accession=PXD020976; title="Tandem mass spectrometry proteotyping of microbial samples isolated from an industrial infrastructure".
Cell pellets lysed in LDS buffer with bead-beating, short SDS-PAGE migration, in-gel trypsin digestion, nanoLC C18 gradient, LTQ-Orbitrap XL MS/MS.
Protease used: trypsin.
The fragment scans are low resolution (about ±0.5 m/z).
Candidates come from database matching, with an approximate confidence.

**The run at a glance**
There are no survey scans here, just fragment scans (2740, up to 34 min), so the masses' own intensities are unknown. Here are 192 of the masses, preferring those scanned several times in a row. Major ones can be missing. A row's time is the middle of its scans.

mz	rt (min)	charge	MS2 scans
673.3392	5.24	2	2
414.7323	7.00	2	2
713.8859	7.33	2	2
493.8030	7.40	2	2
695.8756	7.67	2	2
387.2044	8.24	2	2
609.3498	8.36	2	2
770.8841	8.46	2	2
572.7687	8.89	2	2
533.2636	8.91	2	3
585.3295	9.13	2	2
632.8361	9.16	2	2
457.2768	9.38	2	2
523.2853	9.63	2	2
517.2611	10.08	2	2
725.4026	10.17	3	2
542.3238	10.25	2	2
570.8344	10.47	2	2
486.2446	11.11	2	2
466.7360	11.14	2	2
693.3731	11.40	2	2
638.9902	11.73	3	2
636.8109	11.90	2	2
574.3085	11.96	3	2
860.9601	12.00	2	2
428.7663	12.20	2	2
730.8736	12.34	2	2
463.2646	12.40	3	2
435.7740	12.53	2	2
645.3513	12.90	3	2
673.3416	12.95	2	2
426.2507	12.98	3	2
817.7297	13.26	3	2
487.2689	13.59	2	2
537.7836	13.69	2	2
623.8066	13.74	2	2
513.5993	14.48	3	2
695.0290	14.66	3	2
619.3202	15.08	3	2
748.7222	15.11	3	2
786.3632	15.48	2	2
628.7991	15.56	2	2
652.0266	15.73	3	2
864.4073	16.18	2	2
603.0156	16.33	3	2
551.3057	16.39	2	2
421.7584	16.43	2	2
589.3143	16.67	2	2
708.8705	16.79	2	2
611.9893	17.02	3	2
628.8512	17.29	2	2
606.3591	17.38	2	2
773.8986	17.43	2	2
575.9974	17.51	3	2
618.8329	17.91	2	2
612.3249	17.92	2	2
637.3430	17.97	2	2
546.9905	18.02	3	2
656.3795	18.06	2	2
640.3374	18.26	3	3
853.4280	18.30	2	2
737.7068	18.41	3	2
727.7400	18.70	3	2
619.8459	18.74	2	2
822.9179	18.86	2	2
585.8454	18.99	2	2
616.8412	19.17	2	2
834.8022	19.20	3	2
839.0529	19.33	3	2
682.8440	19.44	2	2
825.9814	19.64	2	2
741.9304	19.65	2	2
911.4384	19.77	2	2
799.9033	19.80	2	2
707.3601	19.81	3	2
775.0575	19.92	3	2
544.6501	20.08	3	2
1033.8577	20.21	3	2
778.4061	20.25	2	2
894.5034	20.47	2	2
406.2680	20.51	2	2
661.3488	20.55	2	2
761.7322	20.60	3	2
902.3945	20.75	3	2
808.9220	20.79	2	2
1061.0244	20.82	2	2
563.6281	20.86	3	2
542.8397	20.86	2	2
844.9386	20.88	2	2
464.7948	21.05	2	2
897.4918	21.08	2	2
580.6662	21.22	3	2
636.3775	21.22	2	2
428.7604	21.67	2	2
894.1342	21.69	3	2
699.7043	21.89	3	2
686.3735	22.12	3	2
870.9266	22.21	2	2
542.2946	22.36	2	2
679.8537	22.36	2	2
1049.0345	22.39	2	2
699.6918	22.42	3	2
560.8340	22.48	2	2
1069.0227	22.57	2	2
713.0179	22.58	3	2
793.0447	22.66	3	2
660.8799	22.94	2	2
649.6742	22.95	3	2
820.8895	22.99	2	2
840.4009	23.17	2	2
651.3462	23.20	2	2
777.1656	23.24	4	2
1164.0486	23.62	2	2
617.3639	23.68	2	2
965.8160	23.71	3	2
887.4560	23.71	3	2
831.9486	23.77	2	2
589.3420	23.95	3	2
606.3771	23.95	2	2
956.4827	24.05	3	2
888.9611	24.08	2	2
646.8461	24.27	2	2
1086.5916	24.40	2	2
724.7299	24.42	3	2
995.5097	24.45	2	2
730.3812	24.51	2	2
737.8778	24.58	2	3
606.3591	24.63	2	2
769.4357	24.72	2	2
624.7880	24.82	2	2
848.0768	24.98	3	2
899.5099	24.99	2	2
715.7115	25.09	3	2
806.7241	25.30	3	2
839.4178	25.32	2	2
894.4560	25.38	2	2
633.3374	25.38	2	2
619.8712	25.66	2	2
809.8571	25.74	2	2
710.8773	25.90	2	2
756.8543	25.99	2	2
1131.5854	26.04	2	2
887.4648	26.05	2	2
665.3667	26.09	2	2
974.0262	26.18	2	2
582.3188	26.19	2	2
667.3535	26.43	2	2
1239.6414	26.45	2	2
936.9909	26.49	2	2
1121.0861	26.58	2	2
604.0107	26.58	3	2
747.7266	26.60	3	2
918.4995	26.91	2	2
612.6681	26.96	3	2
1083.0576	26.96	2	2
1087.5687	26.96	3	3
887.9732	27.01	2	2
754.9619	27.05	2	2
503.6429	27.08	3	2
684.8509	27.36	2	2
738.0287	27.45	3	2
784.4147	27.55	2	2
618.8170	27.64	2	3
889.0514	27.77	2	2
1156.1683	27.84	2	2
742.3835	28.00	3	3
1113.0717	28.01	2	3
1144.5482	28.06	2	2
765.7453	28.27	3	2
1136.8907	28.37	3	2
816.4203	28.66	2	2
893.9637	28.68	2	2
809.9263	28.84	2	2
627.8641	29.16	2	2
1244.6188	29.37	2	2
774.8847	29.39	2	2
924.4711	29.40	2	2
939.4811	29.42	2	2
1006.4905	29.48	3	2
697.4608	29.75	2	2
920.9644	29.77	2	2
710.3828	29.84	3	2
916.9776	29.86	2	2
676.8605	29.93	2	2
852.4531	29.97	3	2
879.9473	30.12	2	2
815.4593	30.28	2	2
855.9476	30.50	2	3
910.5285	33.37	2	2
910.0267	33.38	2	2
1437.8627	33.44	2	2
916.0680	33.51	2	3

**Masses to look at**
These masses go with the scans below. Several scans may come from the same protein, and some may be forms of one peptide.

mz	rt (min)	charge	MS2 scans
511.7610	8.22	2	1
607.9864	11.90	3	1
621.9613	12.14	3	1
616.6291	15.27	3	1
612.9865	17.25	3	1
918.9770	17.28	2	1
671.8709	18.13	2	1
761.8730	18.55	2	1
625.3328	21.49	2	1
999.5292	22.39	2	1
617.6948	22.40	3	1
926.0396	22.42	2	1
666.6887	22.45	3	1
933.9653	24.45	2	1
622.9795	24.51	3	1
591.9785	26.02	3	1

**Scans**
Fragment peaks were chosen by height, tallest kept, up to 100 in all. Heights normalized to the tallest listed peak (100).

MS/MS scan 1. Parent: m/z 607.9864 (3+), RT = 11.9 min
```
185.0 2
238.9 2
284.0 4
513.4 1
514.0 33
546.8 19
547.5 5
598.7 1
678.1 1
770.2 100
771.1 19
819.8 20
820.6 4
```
Peak identities:
284.0	b3
514.0	y15(3+)
546.8	y16(3+)
770.2	y15(2+)
819.8	y16(2+)
Possible sequences:
#1 AIVPSGASTGQHEAVELR (tentative)

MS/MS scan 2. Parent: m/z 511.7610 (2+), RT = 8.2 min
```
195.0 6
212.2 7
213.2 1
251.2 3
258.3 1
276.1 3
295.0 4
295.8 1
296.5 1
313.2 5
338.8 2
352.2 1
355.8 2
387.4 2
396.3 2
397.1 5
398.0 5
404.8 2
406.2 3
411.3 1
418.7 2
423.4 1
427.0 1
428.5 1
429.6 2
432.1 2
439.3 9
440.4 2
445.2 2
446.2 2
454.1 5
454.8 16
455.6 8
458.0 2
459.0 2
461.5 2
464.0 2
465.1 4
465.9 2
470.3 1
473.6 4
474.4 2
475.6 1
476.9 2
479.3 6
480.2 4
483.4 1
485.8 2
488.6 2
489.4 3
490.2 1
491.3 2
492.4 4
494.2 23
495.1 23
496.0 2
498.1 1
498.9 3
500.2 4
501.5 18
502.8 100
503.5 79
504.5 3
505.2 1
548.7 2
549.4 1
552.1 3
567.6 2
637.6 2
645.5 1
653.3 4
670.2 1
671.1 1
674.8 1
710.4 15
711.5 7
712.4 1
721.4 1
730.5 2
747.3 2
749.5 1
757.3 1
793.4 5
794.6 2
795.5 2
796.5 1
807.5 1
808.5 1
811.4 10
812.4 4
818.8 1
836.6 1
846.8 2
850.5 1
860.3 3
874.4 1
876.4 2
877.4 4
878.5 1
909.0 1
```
Peak identities:
195.0	b2-NH3
212.2	b2
276.1	y2
313.2	b3
439.3	y3
440.4	y3 iso1
454.8	y8(2+)
502.8	p-H2O(2+)
653.3	y5
710.4	y6
711.5	y6 iso1
793.4	y7-H2O
794.6	y7-H2O iso1
811.4	y7
812.4	y7 iso1
876.4	b8
Possible sequences:
#1 NPTGTIYEK (confident)

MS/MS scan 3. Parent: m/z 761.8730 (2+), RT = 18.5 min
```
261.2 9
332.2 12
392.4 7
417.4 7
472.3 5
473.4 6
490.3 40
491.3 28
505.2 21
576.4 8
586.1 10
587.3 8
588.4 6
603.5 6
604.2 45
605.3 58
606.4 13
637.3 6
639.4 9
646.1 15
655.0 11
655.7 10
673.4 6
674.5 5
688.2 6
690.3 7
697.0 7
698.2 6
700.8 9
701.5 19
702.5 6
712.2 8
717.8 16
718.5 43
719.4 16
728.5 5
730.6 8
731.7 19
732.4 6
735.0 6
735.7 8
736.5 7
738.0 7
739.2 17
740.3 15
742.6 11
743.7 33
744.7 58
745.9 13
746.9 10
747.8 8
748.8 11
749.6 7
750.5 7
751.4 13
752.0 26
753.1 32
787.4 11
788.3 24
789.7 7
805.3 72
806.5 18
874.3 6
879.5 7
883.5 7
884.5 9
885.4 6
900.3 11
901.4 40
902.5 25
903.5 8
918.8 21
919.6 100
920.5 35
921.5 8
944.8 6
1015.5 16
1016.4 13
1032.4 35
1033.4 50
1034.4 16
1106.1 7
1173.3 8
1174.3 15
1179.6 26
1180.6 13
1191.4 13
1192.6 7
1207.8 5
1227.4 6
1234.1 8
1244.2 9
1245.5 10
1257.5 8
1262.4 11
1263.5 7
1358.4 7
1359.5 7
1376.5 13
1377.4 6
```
Peak identities:
261.2	y2
332.2	y3
472.3	y5-H2O
490.3	y5
576.4	a5
604.2	b5
605.3	y6
606.4	y6 iso1
655.0	y12(2+)
690.3	a6
718.5	y7
719.4	y7 iso1
753.1	p-H2O(2+)
787.4	b7-H2O or y8-H2O
788.3	b7-NH3 or y8-NH3
805.3	y8 or b7
901.4	b8-NH3 or y9-H2O
919.6	y9
920.5	y9 iso1
1015.5	b9-H2O or y10-NH3
1032.4	y10
1033.4	b9
1034.4	b9 iso1
1179.6	y11
1180.6	y11 iso1
1191.4	b11
1192.6	b11 iso1
1245.5	b12-NH3
1262.4	b12
1263.5	b12 iso1
1376.5	b13
1377.4	b13 iso1
Possible sequences:
#1 VDEFLNSLDGTANK (confident)

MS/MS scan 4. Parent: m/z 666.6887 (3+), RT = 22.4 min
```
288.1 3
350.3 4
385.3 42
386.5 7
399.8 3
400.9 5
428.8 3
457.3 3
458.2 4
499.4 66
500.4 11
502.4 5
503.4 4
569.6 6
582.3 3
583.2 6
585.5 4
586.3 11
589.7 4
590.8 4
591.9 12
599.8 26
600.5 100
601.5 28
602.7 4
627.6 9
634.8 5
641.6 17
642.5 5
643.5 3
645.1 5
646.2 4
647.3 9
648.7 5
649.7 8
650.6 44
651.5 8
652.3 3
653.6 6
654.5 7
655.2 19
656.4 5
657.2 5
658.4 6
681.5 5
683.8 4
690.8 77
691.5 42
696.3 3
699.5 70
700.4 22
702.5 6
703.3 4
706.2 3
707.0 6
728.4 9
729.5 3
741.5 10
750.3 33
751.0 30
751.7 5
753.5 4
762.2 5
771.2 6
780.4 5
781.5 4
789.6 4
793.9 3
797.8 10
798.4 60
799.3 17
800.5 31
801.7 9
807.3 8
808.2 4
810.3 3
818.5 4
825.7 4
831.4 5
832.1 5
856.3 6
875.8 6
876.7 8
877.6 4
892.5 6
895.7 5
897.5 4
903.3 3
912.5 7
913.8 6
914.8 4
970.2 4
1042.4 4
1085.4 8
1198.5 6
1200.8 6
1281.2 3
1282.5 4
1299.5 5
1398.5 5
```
Peak identities:
385.3	y3
458.2	b4
499.4	y4
500.4	y4 iso1
586.3	b5
591.9	y11-H2O(2+)
599.8	b11(2+)
600.5	y5
601.5	y5 iso1
641.6	b12-H2O(2+) or y12-H2O(2+)
650.6	y12(2+) or b12(2+)
690.8	b13-H2O(2+)
699.5	y6 or b6
707.0	y13(2+)
741.5	b14-H2O(2+)
750.3	b14(2+)
771.2	y14(2+)
798.4	b7
799.3	b7 iso1
800.5	y7
801.7	y7 iso1
807.3	b15(2+)
1085.4	b10
1200.8	y11
Possible sequences:
#1 TQDIQIVGDDLTVTNPLR (confident)

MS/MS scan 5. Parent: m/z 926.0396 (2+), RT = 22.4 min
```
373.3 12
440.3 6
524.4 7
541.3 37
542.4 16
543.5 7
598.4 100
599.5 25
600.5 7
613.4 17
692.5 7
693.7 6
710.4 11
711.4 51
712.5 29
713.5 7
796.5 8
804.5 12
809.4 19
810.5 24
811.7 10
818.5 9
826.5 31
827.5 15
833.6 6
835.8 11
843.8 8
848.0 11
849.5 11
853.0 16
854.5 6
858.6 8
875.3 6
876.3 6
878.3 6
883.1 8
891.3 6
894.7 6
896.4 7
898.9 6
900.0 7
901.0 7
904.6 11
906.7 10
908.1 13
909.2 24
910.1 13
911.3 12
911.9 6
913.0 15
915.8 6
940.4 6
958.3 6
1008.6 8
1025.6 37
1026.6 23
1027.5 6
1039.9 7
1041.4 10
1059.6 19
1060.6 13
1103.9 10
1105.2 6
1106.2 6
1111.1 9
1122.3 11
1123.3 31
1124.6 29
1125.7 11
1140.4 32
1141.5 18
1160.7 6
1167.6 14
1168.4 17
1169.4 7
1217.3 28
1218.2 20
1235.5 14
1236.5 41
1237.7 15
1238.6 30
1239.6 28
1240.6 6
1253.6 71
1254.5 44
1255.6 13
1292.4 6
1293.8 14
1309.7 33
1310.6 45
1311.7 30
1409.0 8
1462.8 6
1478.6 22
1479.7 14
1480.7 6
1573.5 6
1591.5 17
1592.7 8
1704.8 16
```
Peak identities:
373.3	y3
541.3	y5
542.4	y5 iso1
598.4	y6
599.5	y6 iso1
613.4	b7
711.4	y7
712.5	y7 iso1
804.5	y16(2+)
809.4	b9-NH3
810.5	y8
811.7	y8 iso1
826.5	b9
827.5	b9 iso1
848.0	y17(2+)
940.4	b10
1008.6	y10-NH3
1025.6	y10
1026.6	y10 iso1
1041.4	b11
1124.6	y11
1125.7	y11 iso1
1140.4	b12
1141.5	b12 iso1
1236.5	b13-NH3
1237.7	b13-NH3 iso1
1238.6	y12
1239.6	y12 iso1
1253.6	b13
1254.5	b13 iso1
1309.7	y13
1310.6	b14
1311.7	b14 iso1
1462.8	y15-NH3
1478.6	b16
1479.7	b16 iso1
1704.8	b18
Possible sequences:
#1 GVSQAVANVNTVIGPALIK (confident)

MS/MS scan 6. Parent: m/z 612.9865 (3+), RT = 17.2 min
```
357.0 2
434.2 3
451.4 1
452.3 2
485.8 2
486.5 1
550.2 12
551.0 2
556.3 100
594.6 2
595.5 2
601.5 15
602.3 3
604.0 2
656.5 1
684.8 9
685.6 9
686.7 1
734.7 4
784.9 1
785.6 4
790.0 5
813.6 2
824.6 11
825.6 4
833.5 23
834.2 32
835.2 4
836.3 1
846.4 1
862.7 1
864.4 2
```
Peak identities:
357.0	y6(2+)
452.3	b5-NH3
556.3	y15(3+)
684.8	y12(2+)
734.7	y13(2+)
824.6	y15-H2O(2+)
833.5	y15(2+)
Possible sequences:
#1 GNPTVEVDLVTETGLHR (fairly confident)

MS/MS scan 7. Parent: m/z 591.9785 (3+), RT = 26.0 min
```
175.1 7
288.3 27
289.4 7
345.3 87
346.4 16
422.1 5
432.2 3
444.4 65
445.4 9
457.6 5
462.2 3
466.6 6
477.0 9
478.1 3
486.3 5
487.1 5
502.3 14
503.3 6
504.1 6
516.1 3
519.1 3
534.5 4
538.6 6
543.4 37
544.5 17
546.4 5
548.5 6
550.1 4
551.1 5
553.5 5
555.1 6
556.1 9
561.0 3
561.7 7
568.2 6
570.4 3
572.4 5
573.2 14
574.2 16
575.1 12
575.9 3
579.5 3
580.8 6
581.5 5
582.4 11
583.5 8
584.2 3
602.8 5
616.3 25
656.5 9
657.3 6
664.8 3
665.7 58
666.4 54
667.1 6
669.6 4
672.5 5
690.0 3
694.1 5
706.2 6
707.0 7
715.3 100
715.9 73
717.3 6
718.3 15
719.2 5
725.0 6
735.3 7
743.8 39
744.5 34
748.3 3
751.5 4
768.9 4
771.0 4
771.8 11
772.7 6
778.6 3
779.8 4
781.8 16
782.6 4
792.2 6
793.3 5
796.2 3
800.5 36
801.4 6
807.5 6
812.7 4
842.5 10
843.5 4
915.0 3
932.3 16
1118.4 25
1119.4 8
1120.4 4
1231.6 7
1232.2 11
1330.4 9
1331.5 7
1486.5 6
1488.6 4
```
Peak identities:
288.3	y2
345.3	y3
444.4	y4
445.4	y4 iso1
486.3	b5-H2O
502.3	b10(2+)
543.4	y5
544.5	y5 iso1
616.3	b12(2+)
656.5	y6
665.7	b13(2+)
715.3	b14(2+)
718.3	b7
719.2	b7 iso1
743.8	b15(2+)
800.5	b16(2+)
842.5	y8
843.5	y8 iso1
1231.6	b12
Possible sequences:
#1 SGETEDVTIADIVVGIR (confident)

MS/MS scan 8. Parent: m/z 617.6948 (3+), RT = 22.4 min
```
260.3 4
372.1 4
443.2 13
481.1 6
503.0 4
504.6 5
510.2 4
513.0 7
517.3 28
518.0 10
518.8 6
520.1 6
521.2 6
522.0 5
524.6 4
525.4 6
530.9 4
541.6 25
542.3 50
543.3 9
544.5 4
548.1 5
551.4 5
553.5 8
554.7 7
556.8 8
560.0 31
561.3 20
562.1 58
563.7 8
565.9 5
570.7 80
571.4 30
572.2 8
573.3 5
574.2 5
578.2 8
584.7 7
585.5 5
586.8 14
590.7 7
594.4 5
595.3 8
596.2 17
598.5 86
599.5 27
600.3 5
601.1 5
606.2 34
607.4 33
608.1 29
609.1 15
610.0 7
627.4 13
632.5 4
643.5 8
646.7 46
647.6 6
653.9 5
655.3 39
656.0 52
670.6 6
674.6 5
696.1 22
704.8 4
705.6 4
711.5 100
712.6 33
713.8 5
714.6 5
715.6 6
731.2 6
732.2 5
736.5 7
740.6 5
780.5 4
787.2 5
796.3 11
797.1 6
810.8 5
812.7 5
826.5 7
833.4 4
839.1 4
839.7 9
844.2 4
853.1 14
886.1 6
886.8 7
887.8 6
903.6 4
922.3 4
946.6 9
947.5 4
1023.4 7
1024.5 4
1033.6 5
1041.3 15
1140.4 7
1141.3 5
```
The same neutral mass as scan 5, in a different charge state and at about the same time. Recurring here: that scan's b9, y5, y6 and y7.
Peak identities:
260.3	y2
372.1	b4
443.2	b5
541.6	y5
542.3	b6
543.3	b6 iso1
570.7	b12(2+)
595.3	b7-H2O
596.2	b7-NH3
598.5	y6
599.5	y6 iso1
627.4	b13(2+)
655.3	y13(2+)
711.5	y7
712.6	y7 iso1
826.5	b9
853.1	b18(2+)
Possible sequences:
#1 GVSQAVANVNTVIGPALIK (confident)

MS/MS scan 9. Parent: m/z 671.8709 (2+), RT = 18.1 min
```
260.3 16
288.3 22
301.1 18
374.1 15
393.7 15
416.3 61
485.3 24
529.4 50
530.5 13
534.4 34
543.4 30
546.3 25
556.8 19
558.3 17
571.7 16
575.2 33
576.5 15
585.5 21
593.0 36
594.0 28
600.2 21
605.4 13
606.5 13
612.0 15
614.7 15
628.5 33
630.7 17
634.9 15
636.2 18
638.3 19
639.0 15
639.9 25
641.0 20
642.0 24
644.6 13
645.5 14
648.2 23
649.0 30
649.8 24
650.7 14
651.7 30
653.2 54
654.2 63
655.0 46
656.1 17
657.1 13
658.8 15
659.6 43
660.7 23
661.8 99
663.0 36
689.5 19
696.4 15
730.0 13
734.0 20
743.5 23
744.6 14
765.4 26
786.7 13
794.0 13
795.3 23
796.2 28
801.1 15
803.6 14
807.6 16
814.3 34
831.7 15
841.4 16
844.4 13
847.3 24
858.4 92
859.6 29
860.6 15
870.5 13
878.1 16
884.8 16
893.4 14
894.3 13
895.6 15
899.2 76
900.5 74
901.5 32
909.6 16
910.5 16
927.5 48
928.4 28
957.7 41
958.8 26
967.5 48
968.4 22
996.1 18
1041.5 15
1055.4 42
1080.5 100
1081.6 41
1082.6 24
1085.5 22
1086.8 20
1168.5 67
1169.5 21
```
Peak identities:
288.3	y2
416.3	y3
485.3	b5
529.4	y4
530.5	y4 iso1
543.4	y9(2+)
593.0	y10(2+)
600.2	b6
628.5	y5
743.5	y6
744.6	y6 iso1
814.3	b8
858.4	y7
859.6	y7 iso1
909.6	b9-H2O
910.5	b9-NH3
927.5	b9
928.4	b9 iso1
957.7	y8
958.8	y8 iso1
1055.4	b10
1085.5	y9
1168.5	b11
1169.5	b11 iso1
Possible sequences:
#1 SAVQVDDVIQIR (confident)

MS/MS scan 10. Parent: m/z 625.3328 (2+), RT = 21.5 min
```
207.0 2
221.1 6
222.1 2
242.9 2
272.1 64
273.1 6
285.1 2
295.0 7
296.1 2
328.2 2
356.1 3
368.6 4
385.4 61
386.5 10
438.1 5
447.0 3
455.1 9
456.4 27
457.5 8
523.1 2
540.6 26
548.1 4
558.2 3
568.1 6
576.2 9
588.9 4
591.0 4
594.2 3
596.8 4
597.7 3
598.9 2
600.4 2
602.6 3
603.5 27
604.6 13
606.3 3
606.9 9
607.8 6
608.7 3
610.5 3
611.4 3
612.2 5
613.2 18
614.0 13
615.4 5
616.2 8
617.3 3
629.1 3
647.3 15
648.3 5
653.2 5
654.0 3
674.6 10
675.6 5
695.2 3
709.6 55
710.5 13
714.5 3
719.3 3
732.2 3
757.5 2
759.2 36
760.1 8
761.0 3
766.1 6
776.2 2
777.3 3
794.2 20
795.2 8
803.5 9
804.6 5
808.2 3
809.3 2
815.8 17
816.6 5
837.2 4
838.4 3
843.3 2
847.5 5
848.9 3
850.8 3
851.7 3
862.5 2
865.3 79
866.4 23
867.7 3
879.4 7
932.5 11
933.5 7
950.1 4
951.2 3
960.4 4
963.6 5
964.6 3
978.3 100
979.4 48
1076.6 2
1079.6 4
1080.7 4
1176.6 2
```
Peak identities:
272.1	y2
385.4	y3
386.5	y3 iso1
456.4	y4
457.5	y4 iso1
540.6	y9(2+)
558.2	b5-H2O
576.2	b5
603.5	y5
604.6	y5 iso1
616.2	p-H2O(2+)
647.3	b6
648.3	b6 iso1
674.6	y6
675.6	y6 iso1
794.2	b7
795.2	b7 iso1
803.5	y7
804.6	y7 iso1
847.5	b8-H2O
865.3	b8
866.4	b8 iso1
932.5	y8
933.5	y8 iso1
960.4	b9-H2O
978.3	b9
979.4	b9 iso1
1079.6	y9
Possible sequences:
#1 VAFEEAFALPR (confident)

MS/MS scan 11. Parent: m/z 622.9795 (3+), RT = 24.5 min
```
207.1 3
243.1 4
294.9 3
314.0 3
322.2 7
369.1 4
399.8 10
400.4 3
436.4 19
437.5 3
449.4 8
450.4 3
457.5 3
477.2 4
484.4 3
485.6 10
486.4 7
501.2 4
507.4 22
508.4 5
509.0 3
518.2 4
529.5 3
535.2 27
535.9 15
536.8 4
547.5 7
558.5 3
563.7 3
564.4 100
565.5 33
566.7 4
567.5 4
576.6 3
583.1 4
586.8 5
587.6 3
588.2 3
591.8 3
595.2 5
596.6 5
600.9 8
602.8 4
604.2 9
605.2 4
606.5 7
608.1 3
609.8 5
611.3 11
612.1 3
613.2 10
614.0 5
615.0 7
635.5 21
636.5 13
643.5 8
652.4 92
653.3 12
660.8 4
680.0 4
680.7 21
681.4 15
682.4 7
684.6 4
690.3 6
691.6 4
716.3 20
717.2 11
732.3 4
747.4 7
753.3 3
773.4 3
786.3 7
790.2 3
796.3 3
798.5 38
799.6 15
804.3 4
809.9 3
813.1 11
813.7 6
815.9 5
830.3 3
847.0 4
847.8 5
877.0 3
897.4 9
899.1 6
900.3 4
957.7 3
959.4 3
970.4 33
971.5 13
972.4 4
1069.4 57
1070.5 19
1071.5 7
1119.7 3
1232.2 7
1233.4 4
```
Peak identities:
243.1	b2
322.2	y2
399.8	y7(2+)
436.4	y3
437.5	y3 iso1
449.4	y8(2+)
501.2	b4
507.4	y4
508.4	y4 iso1
535.2	b10(2+)
564.4	y5
565.5	y5 iso1
635.5	y6
652.4	b12(2+)
680.7	b13(2+)
716.3	b14(2+)
786.3	b7
798.5	y7
799.6	y7 iso1
813.1	y15(2+)
897.4	y8
970.4	b9
971.5	b9 iso1
1069.4	b10
1070.5	b10 iso1
Possible sequences:
#1 IEEELGDLAVYAGANFR (confident)

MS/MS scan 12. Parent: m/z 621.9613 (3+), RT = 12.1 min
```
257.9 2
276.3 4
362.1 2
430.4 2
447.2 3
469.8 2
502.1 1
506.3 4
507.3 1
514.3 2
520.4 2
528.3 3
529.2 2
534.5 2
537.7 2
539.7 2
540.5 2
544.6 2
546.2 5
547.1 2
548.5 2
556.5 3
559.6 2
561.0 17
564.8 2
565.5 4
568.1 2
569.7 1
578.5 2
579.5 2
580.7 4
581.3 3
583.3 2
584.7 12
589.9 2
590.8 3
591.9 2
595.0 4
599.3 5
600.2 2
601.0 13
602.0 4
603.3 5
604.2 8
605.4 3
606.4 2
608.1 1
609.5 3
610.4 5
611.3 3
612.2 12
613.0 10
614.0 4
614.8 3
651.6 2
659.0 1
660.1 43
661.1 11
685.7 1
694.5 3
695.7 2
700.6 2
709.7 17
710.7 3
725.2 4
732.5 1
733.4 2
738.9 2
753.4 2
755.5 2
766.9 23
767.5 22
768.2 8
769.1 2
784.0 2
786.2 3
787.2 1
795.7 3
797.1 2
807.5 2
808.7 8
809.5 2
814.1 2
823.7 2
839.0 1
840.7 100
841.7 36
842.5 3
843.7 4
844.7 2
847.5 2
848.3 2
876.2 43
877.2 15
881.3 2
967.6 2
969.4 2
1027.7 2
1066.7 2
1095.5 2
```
Peak identities:
276.3	y2
447.2	b4
506.3	y4
507.3	y4 iso1
546.2	b5
561.0	y14(3+)
584.7	y15(3+)
660.1	y11(2+)
709.7	y12(2+)
766.9	y13(2+)
840.7	y14(2+)
876.2	y15(2+)
Possible sequences:
#1 IAM[+15.9949]DVASSEFYKTEEK (confident)

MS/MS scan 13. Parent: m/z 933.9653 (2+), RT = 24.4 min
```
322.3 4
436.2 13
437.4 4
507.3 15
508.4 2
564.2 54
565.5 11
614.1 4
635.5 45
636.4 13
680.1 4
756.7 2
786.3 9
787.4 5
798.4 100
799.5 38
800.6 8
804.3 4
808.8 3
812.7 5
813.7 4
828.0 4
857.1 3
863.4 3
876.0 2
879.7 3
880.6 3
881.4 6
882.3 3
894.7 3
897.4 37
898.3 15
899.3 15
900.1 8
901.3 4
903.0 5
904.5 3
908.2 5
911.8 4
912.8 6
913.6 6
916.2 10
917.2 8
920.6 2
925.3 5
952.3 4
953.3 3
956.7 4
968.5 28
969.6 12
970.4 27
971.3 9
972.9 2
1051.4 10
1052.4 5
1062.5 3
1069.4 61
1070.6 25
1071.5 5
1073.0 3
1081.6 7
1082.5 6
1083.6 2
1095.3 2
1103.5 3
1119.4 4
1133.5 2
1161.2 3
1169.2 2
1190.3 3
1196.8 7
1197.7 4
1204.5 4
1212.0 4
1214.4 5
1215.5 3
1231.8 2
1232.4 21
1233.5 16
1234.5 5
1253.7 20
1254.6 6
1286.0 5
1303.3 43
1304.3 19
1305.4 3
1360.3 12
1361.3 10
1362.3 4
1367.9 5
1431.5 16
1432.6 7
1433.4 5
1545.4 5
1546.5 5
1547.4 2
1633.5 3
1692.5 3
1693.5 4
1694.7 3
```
Same neutral mass as scan 11, in a different charge state and at about the same time. The peaks in common include that scan's b9, b10, y3, y4, y5, y6, y7 and y8.
Peak identities:
436.2	y3
437.4	y3 iso1
507.3	y4
508.4	y4 iso1
564.2	y5
614.1	b5
635.5	y6
636.4	y6 iso1
786.3	b7
787.4	b7 iso1
798.4	y7
799.5	y7 iso1
881.4	b8-H2O
882.3	b8-H2O iso1
897.4	y8
898.3	y8 iso1
899.3	b8
900.1	b8 iso1
968.5	y9
969.6	y9 iso1
970.4	b9
971.3	b9 iso1
1051.4	b10-H2O
1052.4	b10-H2O iso1
1069.4	b10
1070.6	b10 iso1
1081.6	y10
1082.5	y10 iso1
1232.4	b11
1233.5	b11 iso1
1253.7	y12
1254.6	y12 iso1
1303.3	b12
1304.3	b12 iso1
1431.5	b14
1432.6	b14 iso1
Possible sequences:
#1 IEEELGDLAVYAGANFR (confident)

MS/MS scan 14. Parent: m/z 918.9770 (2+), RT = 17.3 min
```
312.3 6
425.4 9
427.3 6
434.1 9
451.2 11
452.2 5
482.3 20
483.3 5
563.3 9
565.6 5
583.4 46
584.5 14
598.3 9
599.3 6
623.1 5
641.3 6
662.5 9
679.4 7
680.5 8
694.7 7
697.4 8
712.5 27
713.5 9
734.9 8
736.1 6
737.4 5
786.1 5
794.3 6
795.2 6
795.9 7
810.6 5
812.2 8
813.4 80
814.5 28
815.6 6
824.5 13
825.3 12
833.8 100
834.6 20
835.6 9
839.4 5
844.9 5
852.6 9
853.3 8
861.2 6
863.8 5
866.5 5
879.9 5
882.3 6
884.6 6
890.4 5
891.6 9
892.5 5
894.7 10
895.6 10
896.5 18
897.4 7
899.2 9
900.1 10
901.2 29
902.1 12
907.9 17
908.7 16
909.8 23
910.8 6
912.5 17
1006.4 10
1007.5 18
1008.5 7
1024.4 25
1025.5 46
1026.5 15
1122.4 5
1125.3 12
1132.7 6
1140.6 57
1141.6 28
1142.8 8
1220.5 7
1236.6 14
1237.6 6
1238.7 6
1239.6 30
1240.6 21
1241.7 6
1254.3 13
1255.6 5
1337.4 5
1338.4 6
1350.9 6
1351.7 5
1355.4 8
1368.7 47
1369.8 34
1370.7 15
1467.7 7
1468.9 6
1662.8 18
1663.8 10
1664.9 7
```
Peak identities:
312.3	y2
425.4	y3
451.2	b5-H2O
482.3	y4
483.3	y4 iso1
583.4	y5
584.5	y5 iso1
598.3	b6
679.4	b7-H2O
680.5	b7-NH3
697.4	b7
712.5	y6
713.5	y6 iso1
794.3	b8-H2O
813.4	y7
814.5	y7 iso1
824.5	y15-H2O(2+)
833.8	y15(2+)
909.8	p-H2O(2+)
912.5	y8
1007.5	b10-NH3 or y9-H2O
1025.5	y9
1026.5	y9 iso1
1140.6	y10
1141.6	y10 iso1
1236.6	b12-H2O
1239.6	y11
1240.6	y11 iso1
1351.7	y12-NH3
1368.7	y12
1369.8	y12 iso1
1662.8	b16
1663.8	b16 iso1
Possible sequences:
#1 GNPTVEVDLVTETGLHR (confident)

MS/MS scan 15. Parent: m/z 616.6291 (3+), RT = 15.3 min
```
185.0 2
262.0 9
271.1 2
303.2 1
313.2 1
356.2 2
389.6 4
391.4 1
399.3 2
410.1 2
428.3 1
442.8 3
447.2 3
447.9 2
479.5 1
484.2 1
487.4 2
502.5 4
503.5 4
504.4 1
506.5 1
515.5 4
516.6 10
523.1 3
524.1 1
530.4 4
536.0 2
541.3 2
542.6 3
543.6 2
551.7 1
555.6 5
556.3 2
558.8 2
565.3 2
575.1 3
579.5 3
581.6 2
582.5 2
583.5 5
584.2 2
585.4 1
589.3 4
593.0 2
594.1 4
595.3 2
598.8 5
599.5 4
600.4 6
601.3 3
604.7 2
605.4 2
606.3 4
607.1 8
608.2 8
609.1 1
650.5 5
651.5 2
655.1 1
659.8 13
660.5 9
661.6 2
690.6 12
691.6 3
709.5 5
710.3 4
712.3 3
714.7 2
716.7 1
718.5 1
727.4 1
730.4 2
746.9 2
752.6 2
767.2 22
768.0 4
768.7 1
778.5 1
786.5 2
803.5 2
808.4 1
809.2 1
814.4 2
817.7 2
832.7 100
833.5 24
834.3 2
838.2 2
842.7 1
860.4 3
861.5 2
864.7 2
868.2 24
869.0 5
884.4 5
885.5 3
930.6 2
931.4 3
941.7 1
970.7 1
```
Against scan 12, this peptide measures about 16.00 Da lighter. Recurring here: that scan's y11(2+), y12(2+) and y13(2+). Shifted by that mass, divided by the ion's charge: scan 12's b5 to 530.4, y14(2+) to 832.7, y15(2+) to 868.2.
Peak identities:
185.0	b2
530.4	b5
659.8	y11(2+)
709.5	y12(2+)
767.2	y13(2+)
832.7	y14(2+)
868.2	y15(2+)
Possible sequences:
#1 IAMDVASSEFYKTEEK (confident)

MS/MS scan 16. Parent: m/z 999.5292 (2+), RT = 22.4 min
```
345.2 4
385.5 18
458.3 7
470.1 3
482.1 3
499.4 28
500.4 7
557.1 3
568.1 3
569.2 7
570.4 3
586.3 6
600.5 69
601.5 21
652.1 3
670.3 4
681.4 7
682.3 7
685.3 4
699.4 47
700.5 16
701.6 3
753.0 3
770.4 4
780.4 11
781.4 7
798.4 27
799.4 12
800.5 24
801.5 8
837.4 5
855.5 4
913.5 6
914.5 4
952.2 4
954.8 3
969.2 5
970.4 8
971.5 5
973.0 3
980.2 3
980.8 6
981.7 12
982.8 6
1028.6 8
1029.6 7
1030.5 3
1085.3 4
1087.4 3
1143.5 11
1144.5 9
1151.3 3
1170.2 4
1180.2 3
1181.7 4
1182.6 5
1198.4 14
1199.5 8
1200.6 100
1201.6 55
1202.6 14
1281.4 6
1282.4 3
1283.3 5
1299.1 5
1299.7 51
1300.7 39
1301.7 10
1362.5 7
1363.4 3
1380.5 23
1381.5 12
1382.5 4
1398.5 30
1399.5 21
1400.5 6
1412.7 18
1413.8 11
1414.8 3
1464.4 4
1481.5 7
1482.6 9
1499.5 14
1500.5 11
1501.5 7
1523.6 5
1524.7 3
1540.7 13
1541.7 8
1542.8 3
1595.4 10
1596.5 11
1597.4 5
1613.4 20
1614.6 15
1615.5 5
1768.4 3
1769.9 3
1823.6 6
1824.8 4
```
The same neutral mass as scan 4, at another charge and at about the same time. Shared peaks include scan 4's b5, b7, b10, y3, y4, y5, y7 and y11.
Peak identities:
345.2	b3
385.5	y3
458.3	b4
499.4	y4
500.4	y4 iso1
568.1	b5-H2O
569.2	b5-NH3
570.4	b5-NH3 iso1
586.3	b5
600.5	y5
601.5	y5 iso1
699.4	y6 or b6
770.4	a7
780.4	b7-H2O
798.4	b7
799.4	b7 iso1
800.5	y7
801.5	y7 iso1
837.4	b8-H2O
855.5	b8
913.5	y8
914.5	y8 iso1
970.4	b9
971.5	b9 iso1
1028.6	y9
1029.6	y9 iso1
1085.3	b10
1143.5	y10
1144.5	y10 iso1
1182.6	y11-H2O
1198.4	b11
1199.5	b11 iso1
1200.6	y11
1201.6	y11 iso1
1299.7	y12
1300.7	y12 iso1
1380.5	b13-H2O
1381.5	b13-H2O iso1
1398.5	b13
1399.5	b13 iso1
1412.7	y13
1413.8	y13 iso1
1499.5	b14
1500.5	b14 iso1
1540.7	y14
1541.7	y14 iso1
Possible sequences:
#1 TQDIQIVGDDLTVTNPLR (confident)

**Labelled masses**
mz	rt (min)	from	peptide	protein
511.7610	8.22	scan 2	NPTGTIYEK	Amidohydrolase family protein (A0A168KPT1)
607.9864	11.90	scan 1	AIVPSGASTGQHEAVELR (uncertain)	Enolase (A0A168J2T7), if the peptide is right
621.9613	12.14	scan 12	IAM[+15.9949]DVASSEFYKTEEK	Enolase (A0A168J2T7)
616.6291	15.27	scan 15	IAMDVASSEFYKTEEK	Enolase (A0A168J2T7)
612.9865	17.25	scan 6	GNPTVEVDLVTETGLHR	Enolase (A0A168J2T7)
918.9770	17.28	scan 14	GNPTVEVDLVTETGLHR	Enolase (A0A168J2T7)
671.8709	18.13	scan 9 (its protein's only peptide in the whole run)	SAVQVDDVIQIR	Coatomer subunit beta (A0A168DMD1) (rests on one peptide)
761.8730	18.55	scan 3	VDEFLNSLDGTANK	Enolase (A0A168J2T7)
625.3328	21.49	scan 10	VAFEEAFALPR	Amidohydrolase family protein (A0A168KPT1)
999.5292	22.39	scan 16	TQDIQIVGDDLTVTNPLR	Enolase (A0A168J2T7)
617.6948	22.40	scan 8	GVSQAVANVNTVIGPALIK	Enolase (A0A168J2T7)
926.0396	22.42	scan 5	GVSQAVANVNTVIGPALIK	Enolase (A0A168J2T7)
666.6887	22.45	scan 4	TQDIQIVGDDLTVTNPLR	Enolase (A0A168J2T7)
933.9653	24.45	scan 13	IEEELGDLAVYAGANFR	Enolase (A0A168J2T7)
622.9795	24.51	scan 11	IEEELGDLAVYAGANFR	Enolase (A0A168J2T7)
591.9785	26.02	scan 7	SGETEDVTIADIVVGIR	Enolase (A0A168J2T7)

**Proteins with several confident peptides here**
- Scans 2 and 10: 2 peptides of Amidohydrolase family protein (LEL_01526, A0A168KPT1, Akanthomyces lecanii). These scans cover residues 5-15 and 170-178 of its 337 residues.
- Scans 3, 4, 5, 6, 7, 8, 11, 12, 13, 14, 15 and 16: 7 peptides of Enolase (LEL_03429, A0A168J2T7, Akanthomyces lecanii). These scans cover residues 16-32, 61-79, 90-103, 243-258, 314-331, 377-393 and 417-433 of its 438 residues. Scan 1 may belong here too.